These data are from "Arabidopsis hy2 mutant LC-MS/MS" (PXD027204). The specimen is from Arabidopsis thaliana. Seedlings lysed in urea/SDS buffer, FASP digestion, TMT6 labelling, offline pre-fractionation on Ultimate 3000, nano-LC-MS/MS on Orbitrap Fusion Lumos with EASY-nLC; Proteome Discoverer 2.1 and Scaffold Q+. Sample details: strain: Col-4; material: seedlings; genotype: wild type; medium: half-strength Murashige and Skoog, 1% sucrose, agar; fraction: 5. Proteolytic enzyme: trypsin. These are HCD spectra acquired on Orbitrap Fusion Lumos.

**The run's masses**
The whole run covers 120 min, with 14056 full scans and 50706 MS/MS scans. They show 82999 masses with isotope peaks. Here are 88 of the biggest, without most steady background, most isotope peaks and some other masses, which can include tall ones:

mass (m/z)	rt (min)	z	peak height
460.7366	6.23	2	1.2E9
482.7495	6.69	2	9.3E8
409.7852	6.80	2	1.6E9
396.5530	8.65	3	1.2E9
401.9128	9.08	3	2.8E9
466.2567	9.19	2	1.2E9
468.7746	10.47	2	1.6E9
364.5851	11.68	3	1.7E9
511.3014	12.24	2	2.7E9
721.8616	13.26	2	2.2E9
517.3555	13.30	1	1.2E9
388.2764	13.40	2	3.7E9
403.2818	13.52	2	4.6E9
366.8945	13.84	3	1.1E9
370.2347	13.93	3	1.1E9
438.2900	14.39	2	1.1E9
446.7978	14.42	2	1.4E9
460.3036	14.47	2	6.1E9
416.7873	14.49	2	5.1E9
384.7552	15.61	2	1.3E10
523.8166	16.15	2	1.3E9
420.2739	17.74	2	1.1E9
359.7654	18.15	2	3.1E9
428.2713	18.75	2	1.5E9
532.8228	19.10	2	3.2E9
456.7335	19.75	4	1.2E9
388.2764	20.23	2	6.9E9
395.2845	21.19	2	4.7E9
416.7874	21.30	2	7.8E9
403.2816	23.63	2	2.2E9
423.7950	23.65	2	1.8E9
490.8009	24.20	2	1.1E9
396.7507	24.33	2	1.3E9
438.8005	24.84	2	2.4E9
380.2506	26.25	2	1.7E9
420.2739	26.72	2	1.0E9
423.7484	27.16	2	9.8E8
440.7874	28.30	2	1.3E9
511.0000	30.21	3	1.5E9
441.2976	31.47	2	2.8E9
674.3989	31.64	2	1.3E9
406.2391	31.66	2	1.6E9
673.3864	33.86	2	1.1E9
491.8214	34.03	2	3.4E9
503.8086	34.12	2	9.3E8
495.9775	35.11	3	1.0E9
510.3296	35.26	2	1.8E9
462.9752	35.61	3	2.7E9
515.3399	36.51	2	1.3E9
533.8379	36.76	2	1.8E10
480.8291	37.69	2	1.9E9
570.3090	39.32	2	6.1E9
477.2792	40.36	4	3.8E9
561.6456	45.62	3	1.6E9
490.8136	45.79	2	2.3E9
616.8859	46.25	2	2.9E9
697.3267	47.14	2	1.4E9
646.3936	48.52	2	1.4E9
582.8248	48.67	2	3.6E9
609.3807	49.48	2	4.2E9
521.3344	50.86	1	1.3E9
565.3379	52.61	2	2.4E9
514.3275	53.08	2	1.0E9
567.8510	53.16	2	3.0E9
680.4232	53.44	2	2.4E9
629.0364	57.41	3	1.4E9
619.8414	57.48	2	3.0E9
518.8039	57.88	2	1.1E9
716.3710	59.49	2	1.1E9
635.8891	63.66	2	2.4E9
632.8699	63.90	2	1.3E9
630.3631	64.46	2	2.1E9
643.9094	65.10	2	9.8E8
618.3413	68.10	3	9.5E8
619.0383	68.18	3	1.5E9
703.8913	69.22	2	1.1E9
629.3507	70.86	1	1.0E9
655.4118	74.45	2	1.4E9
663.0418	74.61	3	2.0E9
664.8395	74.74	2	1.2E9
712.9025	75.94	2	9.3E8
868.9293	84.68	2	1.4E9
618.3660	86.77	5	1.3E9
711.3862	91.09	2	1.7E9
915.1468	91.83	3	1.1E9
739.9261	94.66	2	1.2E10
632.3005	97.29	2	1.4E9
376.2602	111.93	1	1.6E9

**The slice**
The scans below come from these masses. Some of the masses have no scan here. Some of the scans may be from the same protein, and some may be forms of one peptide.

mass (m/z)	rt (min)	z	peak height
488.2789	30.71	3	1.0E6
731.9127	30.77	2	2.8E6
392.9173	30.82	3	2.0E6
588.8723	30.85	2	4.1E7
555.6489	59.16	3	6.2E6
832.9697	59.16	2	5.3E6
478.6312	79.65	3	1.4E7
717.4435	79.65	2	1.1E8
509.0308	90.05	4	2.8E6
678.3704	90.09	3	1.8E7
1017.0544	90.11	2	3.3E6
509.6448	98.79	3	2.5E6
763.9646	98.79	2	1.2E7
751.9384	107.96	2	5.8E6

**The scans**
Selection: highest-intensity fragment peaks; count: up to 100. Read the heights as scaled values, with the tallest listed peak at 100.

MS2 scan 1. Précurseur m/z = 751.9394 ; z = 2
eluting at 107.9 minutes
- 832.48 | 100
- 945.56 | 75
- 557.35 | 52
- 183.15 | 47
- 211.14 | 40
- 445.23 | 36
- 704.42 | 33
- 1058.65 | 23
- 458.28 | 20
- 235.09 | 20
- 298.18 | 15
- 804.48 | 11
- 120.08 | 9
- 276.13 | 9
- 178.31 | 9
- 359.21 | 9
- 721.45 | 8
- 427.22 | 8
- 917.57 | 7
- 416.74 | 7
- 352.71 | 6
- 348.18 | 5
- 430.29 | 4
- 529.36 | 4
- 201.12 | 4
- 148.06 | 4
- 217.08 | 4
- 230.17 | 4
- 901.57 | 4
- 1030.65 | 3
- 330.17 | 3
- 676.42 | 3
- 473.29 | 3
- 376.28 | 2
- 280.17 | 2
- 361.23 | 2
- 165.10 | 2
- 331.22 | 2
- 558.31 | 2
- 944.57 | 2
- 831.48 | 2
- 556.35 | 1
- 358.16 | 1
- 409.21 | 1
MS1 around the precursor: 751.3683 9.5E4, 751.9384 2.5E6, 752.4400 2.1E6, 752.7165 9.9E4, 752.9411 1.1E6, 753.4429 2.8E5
Matched peaks: b5 = 832.48; b6 = 945.56; b3 = 557.35; internal LP-CO = 183.15; internal LP = 211.14; y4 = 445.23; b4 = 704.42; b7 = 1058.65; b2 = 458.28; y2 = 235.09; internal PLS = 298.18; a5 = 804.48; F immonium = 120.08; internal FQ = 276.13; b1 = 359.21; y4-H2O = 427.22; a6 = 917.57; y3 = 348.18; a2 = 430.29; a3 = 529.36; internal LS = 201.12; y1 = 148.06; y2-H2O = 217.08; whole tag = 230.17; a7 = 1030.65; y3-H2O = 330.17; a4 = 676.42; internal PLS-H2O = 280.17; a1 = 331.22; y5 = 558.31
Peptide: [TMT6plex]-EVVFQLLPLSE
P(correct): 99%

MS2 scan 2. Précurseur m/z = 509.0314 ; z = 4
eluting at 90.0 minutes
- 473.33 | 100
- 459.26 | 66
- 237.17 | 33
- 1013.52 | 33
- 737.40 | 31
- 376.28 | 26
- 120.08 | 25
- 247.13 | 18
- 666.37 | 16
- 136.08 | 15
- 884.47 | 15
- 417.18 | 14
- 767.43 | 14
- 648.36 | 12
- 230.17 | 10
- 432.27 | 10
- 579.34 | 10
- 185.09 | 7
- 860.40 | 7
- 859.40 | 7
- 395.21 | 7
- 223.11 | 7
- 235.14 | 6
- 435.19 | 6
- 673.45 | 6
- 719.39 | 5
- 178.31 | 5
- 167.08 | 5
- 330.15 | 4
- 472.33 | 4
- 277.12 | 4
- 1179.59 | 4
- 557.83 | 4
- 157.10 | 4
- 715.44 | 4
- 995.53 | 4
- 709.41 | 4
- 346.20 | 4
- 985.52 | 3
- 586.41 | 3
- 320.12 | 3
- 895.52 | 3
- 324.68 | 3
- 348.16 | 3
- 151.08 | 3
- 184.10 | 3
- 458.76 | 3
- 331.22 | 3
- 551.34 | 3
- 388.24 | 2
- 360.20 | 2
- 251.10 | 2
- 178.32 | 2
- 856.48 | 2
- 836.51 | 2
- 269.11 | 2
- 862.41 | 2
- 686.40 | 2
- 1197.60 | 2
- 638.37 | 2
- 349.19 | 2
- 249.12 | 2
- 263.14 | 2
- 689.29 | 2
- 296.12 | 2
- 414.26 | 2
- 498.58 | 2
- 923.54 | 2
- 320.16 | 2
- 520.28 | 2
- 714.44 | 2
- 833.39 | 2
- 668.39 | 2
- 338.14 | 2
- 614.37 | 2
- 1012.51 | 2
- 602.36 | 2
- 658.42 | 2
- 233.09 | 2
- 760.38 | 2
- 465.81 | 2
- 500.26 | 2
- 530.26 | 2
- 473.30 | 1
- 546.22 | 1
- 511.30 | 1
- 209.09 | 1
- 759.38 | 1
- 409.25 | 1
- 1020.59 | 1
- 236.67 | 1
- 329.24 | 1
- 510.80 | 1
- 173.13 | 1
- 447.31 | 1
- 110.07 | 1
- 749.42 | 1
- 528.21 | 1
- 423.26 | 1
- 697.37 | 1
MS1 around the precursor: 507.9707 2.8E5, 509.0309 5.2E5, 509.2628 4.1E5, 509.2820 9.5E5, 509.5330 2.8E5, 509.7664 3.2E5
Matched peaks: y2 = 473.33; y2++ = 237.17; b7 = 1013.52; b5 = 737.40; y1 = 376.28; F immonium = 120.08; b4 = 666.37; Y immonium = 136.08; b6 = 884.47; b4-H2O = 648.36; whole tag = 230.17; b2 = 432.27; b3 = 579.34; internal PS = 185.09; internal SY-CO = 223.11; internal SAFE = 435.19; y4 = 673.45; b5-H2O = 719.39; internal PS-H2O = 167.08; internal AFE-H2O = 330.15; internal FE = 277.12; b9-H2O = 1179.59; internal PS-CO = 157.10; a5 = 709.41; a7 = 985.52; y3 = 586.41; internal SYS-H2O = 320.12; internal AFE = 348.16; b1 = 331.22; a3 = 551.34; internal SY = 251.10; a6 = 856.48; y5 = 836.51; b9 = 1197.60; a4 = 638.37; internal TF = 249.12; b2-H2O = 414.26; y6 = 923.54; internal SYS = 338.14; internal SY-H2O = 233.09; y7++ isotope = 511.30; y7 = 1020.59; y7++ = 510.80
Peptide: [TMT6plex]-TTFSAFEPSYSLPK[TMT6plex]
P(correct): 99%

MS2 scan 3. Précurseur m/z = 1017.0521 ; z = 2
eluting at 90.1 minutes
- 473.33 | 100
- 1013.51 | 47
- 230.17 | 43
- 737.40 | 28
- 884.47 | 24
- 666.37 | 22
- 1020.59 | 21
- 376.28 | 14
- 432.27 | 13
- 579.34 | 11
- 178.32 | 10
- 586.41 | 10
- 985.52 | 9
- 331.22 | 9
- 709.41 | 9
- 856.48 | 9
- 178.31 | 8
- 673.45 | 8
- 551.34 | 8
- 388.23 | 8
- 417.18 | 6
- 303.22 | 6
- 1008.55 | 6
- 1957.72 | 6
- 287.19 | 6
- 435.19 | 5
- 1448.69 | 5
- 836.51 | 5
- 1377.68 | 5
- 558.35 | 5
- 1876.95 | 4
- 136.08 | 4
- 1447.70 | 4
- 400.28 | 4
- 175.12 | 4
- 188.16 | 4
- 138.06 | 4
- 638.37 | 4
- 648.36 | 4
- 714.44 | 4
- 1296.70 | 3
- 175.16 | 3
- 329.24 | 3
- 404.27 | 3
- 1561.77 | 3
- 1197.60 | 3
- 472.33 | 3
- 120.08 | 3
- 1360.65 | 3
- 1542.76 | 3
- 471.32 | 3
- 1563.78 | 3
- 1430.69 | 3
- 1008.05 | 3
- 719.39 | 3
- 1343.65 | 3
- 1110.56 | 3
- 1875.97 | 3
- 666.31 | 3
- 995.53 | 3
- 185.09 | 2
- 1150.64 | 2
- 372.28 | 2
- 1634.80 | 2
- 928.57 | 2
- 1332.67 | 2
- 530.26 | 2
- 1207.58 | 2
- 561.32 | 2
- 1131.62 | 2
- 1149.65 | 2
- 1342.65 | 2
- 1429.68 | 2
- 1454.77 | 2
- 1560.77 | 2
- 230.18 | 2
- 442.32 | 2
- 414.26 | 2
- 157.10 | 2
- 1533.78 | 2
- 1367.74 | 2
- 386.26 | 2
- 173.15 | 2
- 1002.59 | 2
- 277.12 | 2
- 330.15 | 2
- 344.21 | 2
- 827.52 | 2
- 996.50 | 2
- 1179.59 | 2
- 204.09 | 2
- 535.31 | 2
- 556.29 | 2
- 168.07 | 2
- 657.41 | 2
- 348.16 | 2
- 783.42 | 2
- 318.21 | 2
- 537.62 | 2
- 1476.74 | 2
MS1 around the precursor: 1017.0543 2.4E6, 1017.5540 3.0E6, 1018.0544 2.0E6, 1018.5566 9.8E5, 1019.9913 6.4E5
The same neutral mass as scan 2, at another charge and at about the same time. Shared peaks include scan 2's b7, b9, y1, y2, y3, y4, y5 and y7.
Matched peaks: y2 = 473.33; b7 = 1013.51; whole tag = 230.17; b5 = 737.40; b6 = 884.47; b4 = 666.37; y7 = 1020.59; y1 = 376.28; b2 = 432.27; b3 = 579.34; y3 = 586.41; a7 = 985.52; b1 = 331.22; a5 = 709.41; a6 = 856.48; y4 = 673.45; a3 = 551.34; a1 = 303.22; prec-NH3++ = 1008.55; internal SAFE = 435.19; b11 isotope = 1448.69; y5 = 836.51; Y immonium = 136.08; b11 = 1447.70; a4 = 638.37; b4-H2O = 648.36; y9 = 1296.70; a2 = 404.27; b12 isotope = 1561.77; b9 = 1197.60; F immonium = 120.08; b12-H2O = 1542.76; b11-H2O isotope = 1430.69; prec-H2O++ = 1008.05; b5-H2O = 719.39; b10-H2O isotope = 1343.65; b8 = 1110.56; internal PS = 185.09; b3-H2O = 561.32; y8-H2O = 1131.62; b10-H2O = 1342.65; b11-H2O = 1429.68; y11 = 1454.77; b12 = 1560.77; b2-H2O = 414.26; internal PS-CO = 157.10; y10 = 1367.74; y7-H2O = 1002.59; internal FE = 277.12; internal AFE-H2O = 330.15; b9-H2O = 1179.59; internal AFE = 348.16
Peptide: [TMT6plex]-TTFSAFEPSYSLPK[TMT6plex]
P(correct): 99%
Probably mixed in: [TMT6plex]-GLASVGLTSLQSGMDNVR (2+), giving y1 = 175.12; y3 = 388.23; b2 = 400.28; b3 = 471.32; b4 = 558.35; b5 = 657.41; b6 = 714.44; b7 = 827.52; b8 = 928.57; y11 = 1207.58; y13 = 1377.68; y14 = 1476.74; y15 = 1563.78

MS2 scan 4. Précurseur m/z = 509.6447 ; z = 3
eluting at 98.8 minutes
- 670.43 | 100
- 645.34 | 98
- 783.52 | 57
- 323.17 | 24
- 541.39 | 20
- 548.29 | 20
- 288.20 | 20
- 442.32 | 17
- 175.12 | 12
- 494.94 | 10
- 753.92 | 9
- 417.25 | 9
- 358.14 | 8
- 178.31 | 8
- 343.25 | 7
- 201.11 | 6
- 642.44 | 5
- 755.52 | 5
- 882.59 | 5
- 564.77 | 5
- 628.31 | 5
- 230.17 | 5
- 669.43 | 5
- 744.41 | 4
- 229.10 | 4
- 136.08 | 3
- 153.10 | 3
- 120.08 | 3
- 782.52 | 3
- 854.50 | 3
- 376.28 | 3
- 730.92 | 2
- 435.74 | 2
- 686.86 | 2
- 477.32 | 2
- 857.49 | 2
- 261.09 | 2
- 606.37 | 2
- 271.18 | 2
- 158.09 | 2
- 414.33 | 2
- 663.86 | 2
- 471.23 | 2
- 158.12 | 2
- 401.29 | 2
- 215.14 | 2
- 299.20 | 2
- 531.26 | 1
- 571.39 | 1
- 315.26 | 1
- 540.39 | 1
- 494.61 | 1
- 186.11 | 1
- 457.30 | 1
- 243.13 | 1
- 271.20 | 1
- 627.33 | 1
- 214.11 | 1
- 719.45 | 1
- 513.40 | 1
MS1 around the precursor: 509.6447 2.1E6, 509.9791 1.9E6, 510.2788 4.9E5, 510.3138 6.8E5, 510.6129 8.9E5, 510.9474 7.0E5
Matched peaks: b4 = 670.43; y5 = 645.34; b5 = 783.52; y5++ = 323.17; b3 = 541.39; y4 = 548.29; y2 = 288.20; b2 = 442.32; y1 = 175.12; y3 = 417.25; internal PME = 358.14; b1 = 343.25; internal PM-CO = 201.11; a4 = 642.44; a5 = 755.52; b6 = 882.59; y5-NH3 = 628.31; whole tag = 230.17; y6 = 744.41; internal PM = 229.10; y7 = 857.49; internal ME = 261.09; y2-NH3 = 271.18; y1-NH3 = 158.09; a2 = 414.33; internal PMEI = 471.23; internal EL-CO = 215.14; y4-NH3 = 531.26; a1 = 315.26; internal EL = 243.13; y5-H2O = 627.33; a3 = 513.40
Peptide: [TMT6plex]-LVVELVPMEIR
P(correct): 99%

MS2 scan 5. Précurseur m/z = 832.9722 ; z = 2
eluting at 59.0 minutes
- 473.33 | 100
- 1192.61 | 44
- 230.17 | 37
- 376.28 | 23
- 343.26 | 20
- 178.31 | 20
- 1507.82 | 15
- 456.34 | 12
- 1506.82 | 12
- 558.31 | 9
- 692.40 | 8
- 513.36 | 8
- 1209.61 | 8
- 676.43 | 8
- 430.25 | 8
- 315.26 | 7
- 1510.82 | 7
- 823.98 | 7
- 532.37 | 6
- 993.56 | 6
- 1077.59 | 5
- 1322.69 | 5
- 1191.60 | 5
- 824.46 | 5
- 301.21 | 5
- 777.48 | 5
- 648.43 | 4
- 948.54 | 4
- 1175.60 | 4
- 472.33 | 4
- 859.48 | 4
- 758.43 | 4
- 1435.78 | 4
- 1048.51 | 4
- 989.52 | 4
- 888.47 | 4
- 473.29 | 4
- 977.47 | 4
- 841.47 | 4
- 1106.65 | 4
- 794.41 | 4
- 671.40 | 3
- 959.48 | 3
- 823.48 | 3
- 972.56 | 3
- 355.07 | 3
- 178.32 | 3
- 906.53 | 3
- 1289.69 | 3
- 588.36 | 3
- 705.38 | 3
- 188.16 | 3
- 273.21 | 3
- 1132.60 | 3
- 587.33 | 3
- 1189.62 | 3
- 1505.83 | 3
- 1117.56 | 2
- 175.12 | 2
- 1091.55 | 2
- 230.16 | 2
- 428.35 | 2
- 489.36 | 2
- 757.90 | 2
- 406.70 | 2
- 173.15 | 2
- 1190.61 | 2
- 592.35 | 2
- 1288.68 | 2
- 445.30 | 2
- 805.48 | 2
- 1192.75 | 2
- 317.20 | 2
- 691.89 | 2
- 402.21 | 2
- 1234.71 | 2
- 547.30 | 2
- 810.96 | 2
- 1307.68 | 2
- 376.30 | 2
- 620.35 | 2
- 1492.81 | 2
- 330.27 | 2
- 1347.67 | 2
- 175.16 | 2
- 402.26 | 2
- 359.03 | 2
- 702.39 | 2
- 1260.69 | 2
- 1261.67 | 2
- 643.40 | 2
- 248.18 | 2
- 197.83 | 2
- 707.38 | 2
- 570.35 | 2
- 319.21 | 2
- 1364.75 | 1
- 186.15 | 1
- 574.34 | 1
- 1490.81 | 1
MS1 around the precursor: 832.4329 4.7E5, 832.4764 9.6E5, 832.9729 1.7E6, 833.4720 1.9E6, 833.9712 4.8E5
Matched peaks: y2 = 473.33; b9 = 1192.61; whole tag = 230.17; y1 = 376.28; b1 = 343.26; b2 = 456.34; b3 = 513.36; y9 = 1209.61; b4 = 676.43; a1 = 315.26; prec-H2O++ = 823.98; b8 = 1077.59; y10 = 1322.69; y9-H2O = 1191.60; prec-NH3++ = 824.46; b5 = 777.48; a4 = 648.43; b7 = 948.54; b9-NH3 = 1175.60; y7 = 989.52; y6 = 888.47; y3 = 588.36; a2 = 428.35; y3-H2O = 570.35
Peptide: [TMT6plex]-LIGYTGNEDPK[TMT6plex]
P(correct): 99%

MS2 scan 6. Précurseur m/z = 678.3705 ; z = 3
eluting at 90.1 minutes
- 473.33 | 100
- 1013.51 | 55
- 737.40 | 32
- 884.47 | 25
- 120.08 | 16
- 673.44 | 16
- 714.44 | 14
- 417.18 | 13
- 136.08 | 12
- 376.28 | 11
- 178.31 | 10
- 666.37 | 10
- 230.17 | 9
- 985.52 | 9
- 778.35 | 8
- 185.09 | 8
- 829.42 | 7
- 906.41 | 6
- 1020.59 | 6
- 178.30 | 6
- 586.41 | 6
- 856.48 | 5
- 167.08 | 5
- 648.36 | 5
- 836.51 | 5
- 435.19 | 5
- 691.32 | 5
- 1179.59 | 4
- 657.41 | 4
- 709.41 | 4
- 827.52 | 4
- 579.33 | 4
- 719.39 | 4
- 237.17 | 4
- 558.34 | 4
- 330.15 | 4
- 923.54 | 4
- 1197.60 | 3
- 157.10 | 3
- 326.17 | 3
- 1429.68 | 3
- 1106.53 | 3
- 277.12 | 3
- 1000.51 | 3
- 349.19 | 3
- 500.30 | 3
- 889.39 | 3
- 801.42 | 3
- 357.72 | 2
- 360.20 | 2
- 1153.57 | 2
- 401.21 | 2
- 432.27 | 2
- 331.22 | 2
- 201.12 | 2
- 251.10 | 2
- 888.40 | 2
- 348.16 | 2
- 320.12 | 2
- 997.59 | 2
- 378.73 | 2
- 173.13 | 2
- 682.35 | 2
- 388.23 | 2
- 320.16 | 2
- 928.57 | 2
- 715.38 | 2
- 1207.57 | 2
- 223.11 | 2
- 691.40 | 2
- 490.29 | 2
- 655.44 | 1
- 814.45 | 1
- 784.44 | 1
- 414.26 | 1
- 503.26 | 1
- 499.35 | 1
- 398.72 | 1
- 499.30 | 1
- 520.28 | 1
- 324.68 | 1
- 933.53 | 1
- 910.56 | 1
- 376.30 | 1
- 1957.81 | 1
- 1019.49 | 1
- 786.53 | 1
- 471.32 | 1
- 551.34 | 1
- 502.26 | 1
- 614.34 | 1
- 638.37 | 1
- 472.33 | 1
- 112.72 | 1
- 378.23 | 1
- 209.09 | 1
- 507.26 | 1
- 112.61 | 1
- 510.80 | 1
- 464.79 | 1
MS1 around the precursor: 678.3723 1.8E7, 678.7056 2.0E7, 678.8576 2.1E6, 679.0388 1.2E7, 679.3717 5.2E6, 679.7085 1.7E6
The same neutral mass as scan 3, at another charge and at about the same time. The peaks in common include that scan's b7, b9, y1, y2, y3, y4, y5 and y7.
Matched peaks: y2 = 473.33; b7 = 1013.51; b5 = 737.40; b6 = 884.47; F immonium = 120.08; y4 = 673.44; Y immonium = 136.08; y1 = 376.28; b4 = 666.37; whole tag = 230.17; a7 = 985.52; internal PS = 185.09; y7 = 1020.59; y3 = 586.41; a6 = 856.48; internal PS-H2O = 167.08; b4-H2O = 648.36; y5 = 836.51; internal SAFE = 435.19; b9-H2O = 1179.59; a5 = 709.41; b3 = 579.33; b5-H2O = 719.39; y2++ = 237.17; internal AFE-H2O = 330.15; y6 = 923.54; b9 = 1197.60; internal PS-CO = 157.10; b11-H2O = 1429.68; internal FE = 277.12; y12++ = 801.42; b2 = 432.27; b1 = 331.22; internal SL = 201.12; internal SY = 251.10; internal AFE = 348.16; internal SL-CO = 173.13; internal SY-CO = 223.11; y4-H2O = 655.44; a3 = 551.34; a4 = 638.37; y7++ = 510.80
Peptide: [TMT6plex]-TTFSAFEPSYSLPK[TMT6plex]
P(correct): 99%
Probably mixed in: [TMT6plex]-GLASVGLTSLQSGMDNVR (3+), giving y3 = 388.23; b3 = 471.32; y4 = 503.26; b4 = 558.34; b5 = 657.41; y6 = 691.32; b6 = 714.44; y7 = 778.35; b7 = 827.52; y8 = 906.41; b8 = 928.57; y9 = 1019.49; y10 = 1106.53; y11 = 1207.57

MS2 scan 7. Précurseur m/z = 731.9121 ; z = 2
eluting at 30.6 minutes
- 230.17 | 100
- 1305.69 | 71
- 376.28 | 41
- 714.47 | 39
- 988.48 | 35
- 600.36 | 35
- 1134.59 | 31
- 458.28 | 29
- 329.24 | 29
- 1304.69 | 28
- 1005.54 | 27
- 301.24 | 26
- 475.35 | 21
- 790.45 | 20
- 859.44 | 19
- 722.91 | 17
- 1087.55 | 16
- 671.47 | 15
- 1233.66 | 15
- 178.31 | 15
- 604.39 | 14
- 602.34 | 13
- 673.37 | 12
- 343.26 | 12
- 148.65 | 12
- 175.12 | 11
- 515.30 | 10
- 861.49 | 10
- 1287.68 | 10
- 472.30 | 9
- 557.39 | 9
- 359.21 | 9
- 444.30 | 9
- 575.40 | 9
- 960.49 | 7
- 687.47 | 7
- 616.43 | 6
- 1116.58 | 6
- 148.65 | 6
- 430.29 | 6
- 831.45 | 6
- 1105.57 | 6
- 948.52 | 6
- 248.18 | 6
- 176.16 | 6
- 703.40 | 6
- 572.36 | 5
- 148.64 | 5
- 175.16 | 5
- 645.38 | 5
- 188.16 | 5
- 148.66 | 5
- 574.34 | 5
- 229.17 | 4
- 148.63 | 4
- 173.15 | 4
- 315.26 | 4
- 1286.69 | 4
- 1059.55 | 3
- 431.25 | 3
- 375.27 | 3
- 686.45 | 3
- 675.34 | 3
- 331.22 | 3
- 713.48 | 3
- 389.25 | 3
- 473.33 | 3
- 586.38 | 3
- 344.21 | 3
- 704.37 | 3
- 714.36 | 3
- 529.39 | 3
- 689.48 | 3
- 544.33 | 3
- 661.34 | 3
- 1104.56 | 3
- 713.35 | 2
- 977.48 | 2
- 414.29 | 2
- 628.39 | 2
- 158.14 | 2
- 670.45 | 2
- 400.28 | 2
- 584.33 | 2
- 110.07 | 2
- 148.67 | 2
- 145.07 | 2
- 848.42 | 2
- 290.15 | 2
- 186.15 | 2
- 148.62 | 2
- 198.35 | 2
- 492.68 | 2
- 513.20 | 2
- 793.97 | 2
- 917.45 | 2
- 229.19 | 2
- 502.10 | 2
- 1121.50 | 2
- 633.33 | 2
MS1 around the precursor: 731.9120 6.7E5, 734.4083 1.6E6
Matched peaks: whole tag = 230.17; y1 = 376.28; b8 = 988.48; y9 = 1134.59; b2 = 458.28; b1 = 329.24; y8 = 1005.54; a1 = 301.24; y2 = 475.35; y5 = 790.45; b7 = 859.44; prec-H2O++ = 722.91; b9 = 1087.55; y3 = 604.39; b4 = 602.34; b5 = 673.37; b3 = 515.30; y6 = 861.49; a8 = 960.49; y9-H2O = 1116.58; a2 = 430.29; a7 = 831.45; y7 = 948.52; a5 = 645.38; a4 = 574.34; a9 = 1059.55; y6++ = 431.25; y3-H2O = 586.38; b4-H2O = 584.33
Peptide: [TMT6plex]-VEGSAGEEVK[TMT6plex]
P(correct): 99%

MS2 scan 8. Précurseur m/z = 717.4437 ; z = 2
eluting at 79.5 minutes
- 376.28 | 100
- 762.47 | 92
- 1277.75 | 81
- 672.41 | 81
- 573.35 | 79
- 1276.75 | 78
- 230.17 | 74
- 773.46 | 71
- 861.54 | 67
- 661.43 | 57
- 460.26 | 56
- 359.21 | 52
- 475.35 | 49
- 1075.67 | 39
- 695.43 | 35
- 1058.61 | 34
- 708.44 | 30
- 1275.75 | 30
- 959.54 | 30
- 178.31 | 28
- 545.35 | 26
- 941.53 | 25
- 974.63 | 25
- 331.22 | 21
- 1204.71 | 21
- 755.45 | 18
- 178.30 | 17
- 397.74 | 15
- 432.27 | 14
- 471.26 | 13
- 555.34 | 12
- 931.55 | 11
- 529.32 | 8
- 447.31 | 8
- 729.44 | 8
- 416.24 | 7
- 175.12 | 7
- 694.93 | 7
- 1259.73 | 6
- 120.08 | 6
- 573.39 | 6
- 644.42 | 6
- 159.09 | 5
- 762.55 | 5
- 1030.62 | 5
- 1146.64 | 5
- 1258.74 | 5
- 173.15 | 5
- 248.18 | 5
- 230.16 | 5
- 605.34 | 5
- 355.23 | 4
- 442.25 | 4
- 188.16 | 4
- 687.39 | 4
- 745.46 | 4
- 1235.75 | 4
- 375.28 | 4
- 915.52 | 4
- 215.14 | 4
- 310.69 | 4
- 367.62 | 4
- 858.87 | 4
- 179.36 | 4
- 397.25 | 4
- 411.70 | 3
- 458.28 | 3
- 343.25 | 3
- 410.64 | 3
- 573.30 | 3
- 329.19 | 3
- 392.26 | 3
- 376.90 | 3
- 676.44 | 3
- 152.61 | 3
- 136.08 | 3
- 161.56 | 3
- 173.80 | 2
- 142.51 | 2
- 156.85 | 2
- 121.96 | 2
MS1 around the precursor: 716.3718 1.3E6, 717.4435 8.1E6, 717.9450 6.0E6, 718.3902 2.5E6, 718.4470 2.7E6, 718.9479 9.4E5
Matched peaks: y1 = 376.28; y4 = 762.47; b4 = 672.41; b3 = 573.35; whole tag = 230.17; b5 = 773.46; y5 = 861.54; y3 = 661.43; b2 = 460.26; b1 = 359.21; y2 = 475.35; y7 = 1075.67; b7 = 1058.61; prec-H2O++ = 708.44; b6 = 959.54; a3 = 545.35; b6-H2O = 941.53; y6 = 974.63; a1 = 331.22; b5-H2O = 755.45; a2 = 432.27; b3-H2O = 555.34; a6 = 931.55; a4 = 644.42; W immonium = 159.09; a7 = 1030.62; b2-H2O = 442.25; a5 = 745.46; internal TI = 215.14
Peptide: [TMT6plex]-ETIVTWVK[TMT6plex]
P(correct): 99%

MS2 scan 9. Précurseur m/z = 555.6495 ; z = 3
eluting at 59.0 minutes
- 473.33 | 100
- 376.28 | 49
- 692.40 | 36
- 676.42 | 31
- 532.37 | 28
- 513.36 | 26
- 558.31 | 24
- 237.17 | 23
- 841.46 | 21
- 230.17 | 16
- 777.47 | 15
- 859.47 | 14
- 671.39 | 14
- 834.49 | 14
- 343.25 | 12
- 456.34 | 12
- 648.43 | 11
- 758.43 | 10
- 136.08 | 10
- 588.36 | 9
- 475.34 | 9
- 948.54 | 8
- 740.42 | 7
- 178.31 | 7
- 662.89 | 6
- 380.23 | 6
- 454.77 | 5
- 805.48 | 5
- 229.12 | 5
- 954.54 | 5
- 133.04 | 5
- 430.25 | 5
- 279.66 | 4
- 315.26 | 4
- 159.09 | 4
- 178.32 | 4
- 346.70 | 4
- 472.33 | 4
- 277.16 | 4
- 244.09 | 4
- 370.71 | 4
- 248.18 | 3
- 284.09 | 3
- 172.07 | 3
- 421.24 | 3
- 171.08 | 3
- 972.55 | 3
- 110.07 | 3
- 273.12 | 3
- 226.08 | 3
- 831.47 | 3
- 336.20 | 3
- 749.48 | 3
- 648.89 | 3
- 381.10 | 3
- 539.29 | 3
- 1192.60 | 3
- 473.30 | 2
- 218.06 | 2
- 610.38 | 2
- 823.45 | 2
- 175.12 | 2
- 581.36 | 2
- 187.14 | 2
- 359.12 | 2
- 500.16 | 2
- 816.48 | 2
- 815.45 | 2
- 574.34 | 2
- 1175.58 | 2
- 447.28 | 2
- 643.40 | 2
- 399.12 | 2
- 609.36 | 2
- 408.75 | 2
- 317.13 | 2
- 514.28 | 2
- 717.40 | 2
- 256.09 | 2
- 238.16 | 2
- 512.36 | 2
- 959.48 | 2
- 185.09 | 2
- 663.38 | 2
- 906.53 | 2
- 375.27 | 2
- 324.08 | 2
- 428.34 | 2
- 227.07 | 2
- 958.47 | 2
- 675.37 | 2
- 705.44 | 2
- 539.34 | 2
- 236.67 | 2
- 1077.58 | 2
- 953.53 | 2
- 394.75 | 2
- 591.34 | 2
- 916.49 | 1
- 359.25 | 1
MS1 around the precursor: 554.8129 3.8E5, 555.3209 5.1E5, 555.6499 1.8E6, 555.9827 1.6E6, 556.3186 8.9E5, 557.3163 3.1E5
The same neutral mass as scan 5, at another charge and at about the same time. Recurring here: that scan's b4, b5, b7, b8, b9, y1, y2 and y3.
Matched peaks: y2 = 473.33; y1 = 376.28; b4 = 676.42; b3 = 513.36; y2++ = 237.17; whole tag = 230.17; b5 = 777.47; b6 = 834.49; b1 = 343.25; b2 = 456.34; a4 = 648.43; Y immonium = 136.08; y3 = 588.36; b7 = 948.54; a1 = 315.26; internal NE = 244.09; internal GN = 172.07; internal TGN = 273.12; internal NE-H2O = 226.08; a5 = 749.48; b9 = 1192.60; internal NED = 359.12; b6-H2O = 816.48; b9-NH3 = 1175.58; y4 = 717.40; a2 = 428.34; b8 = 1077.58; y1-NH3 = 359.25
Peptide: [TMT6plex]-LIGYTGNEDPK[TMT6plex]
P(correct): 99%
Probably mixed in: [TMT6plex]-AEQLSTIC[Carbamidomethyl]GVK[TMT6plex] (3+), giving b2 = 430.25; y2 = 475.34; y3 = 532.37; b3 = 558.31; b4 = 671.39; y4 = 692.40; b5 = 758.43; y5 = 805.48; b6 = 859.47; y6 = 906.53; b7 = 972.55

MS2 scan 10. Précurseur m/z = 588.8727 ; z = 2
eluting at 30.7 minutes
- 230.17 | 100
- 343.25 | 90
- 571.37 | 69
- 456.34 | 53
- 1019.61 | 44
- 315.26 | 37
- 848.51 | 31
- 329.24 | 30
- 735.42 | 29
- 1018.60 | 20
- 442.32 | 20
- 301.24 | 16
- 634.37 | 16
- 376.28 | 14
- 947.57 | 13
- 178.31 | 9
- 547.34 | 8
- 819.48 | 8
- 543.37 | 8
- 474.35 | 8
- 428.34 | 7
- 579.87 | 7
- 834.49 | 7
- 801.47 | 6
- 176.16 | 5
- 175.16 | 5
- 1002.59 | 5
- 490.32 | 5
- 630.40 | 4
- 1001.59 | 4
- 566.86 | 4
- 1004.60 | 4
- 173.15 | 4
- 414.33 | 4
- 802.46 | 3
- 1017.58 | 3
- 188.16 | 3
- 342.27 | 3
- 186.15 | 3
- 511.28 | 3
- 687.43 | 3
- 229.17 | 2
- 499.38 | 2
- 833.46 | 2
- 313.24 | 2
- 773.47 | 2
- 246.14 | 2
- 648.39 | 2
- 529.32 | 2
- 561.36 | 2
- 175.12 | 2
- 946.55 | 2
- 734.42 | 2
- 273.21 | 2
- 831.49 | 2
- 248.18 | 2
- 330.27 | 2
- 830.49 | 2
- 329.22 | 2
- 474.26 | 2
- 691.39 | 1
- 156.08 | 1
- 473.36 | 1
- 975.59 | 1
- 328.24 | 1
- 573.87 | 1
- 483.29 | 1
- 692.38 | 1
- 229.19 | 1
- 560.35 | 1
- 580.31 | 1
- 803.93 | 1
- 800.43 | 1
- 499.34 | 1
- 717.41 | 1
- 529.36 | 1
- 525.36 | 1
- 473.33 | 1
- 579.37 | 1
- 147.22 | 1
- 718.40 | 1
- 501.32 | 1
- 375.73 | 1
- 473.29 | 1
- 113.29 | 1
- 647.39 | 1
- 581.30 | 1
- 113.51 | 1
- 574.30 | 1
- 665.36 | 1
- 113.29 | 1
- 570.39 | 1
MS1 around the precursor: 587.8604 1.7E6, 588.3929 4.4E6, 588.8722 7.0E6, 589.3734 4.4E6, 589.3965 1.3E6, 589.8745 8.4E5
Matched peaks: whole tag = 230.17; y6 = 848.51; b1 = 329.24; y5 = 735.42; b2 = 442.32; a1 = 301.24; y4 = 634.37; y1 = 376.28; y3 = 547.34; b3 = 543.37; prec-H2O++ = 579.87; b6 = 801.47; y2 = 490.32; b4 = 630.40; a2 = 414.33; b5 = 687.43; a6 = 773.47; y6-H2O isotope = 831.49; y6-H2O = 830.49; y5-H2O = 717.41; b3-H2O = 525.36; y2-NH3 = 473.29
Peptide: [TMT6plex]-VLTSGNK[TMT6plex]
P(correct): 90%

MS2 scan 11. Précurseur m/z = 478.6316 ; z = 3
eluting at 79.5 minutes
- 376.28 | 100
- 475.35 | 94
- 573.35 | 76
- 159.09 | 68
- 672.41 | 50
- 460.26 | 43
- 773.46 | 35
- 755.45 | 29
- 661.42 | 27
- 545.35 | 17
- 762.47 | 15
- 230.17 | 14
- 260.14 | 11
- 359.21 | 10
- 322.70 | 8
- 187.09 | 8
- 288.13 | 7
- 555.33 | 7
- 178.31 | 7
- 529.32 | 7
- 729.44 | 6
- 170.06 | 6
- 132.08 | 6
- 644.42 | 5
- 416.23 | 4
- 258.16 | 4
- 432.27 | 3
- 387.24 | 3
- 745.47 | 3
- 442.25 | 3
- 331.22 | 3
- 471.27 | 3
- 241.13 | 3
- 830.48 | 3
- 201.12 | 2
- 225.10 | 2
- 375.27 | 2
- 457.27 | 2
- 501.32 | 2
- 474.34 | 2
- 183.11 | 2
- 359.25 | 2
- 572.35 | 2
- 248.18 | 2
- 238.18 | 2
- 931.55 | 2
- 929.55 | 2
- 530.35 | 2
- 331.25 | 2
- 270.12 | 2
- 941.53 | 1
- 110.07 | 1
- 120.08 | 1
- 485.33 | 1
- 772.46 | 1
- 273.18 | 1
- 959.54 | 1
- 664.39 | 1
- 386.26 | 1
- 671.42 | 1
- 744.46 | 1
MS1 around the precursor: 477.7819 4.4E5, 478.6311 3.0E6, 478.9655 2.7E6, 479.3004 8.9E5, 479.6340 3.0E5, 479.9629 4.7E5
Same neutral mass as scan 8, at another charge and at about the same time. The peaks in common include scan 8's b3, b4, b5, b6, y1, y2, y3 and y4.
Matched peaks: y1 = 376.28; y2 = 475.35; b3 = 573.35; W immonium = 159.09; b4 = 672.41; b2 = 460.26; b5 = 773.46; b5-H2O = 755.45; y3 = 661.42; a3 = 545.35; y4 = 762.47; whole tag = 230.17; internal TW-CO = 260.14; b1 = 359.21; y3-NH3++ = 322.70; internal TW = 288.13; b3-H2O = 555.33; a4 = 644.42; a2 = 432.27; a5 = 745.47; b2-H2O = 442.25; y3++ = 331.22; internal VT = 201.12; internal VT-H2O = 183.11; y1-NH3 = 359.25; y2++ = 238.18; a6 = 931.55; internal TW-H2O = 270.12; b6-H2O = 941.53; b6 = 959.54; y4-H2O = 744.46
Peptide: [TMT6plex]-ETIVTWVK[TMT6plex]
P(correct): 99%

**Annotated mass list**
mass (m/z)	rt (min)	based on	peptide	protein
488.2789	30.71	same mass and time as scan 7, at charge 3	[TMT6plex]-VEGSAGEEVK[TMT6plex]	At3g26720
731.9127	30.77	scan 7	[TMT6plex]-VEGSAGEEVK[TMT6plex]	At3g26720
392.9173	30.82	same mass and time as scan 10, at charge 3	[TMT6plex]-VLTSGNK[TMT6plex]	PDIL1-4
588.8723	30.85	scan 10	[TMT6plex]-VLTSGNK[TMT6plex]	PDIL1-4
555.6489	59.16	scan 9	[TMT6plex]-LIGYTGNEDPK[TMT6plex]	PDIL1-4
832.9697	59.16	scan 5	[TMT6plex]-LIGYTGNEDPK[TMT6plex]	PDIL1-4
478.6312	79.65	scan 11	[TMT6plex]-ETIVTWVK[TMT6plex]	PDIL1-4
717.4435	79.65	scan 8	[TMT6plex]-ETIVTWVK[TMT6plex]	PDIL1-4
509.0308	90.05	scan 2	[TMT6plex]-TTFSAFEPSYSLPK[TMT6plex]	At3g26720
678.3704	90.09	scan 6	[TMT6plex]-TTFSAFEPSYSLPK[TMT6plex]	At3g26720
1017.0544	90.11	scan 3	[TMT6plex]-TTFSAFEPSYSLPK[TMT6plex]	At3g26720
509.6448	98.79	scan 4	[TMT6plex]-LVVELVPMEIR	At3g26720
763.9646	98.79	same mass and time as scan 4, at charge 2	[TMT6plex]-LVVELVPMEIR	At3g26720
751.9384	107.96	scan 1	[TMT6plex]-EVVFQLLPLSE	At3g26720

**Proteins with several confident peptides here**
- Scans 1, 2, 3, 4, 6 and 7: 4 peptides of Alpha-mannosidase At3g26720 (At3g26720, P94078). These scans cover residues 521-531, 881-894, 968-977 and 987-997 of its 1019 residues.
- Scans 5, 8, 9, 10 and 11: 3 peptides of Protein disulfide isomerase-like 1-4 (PDIL1-4, Q9FF55). These scans cover residues 197-204, 223-229 and 391-401 of its 597 residues.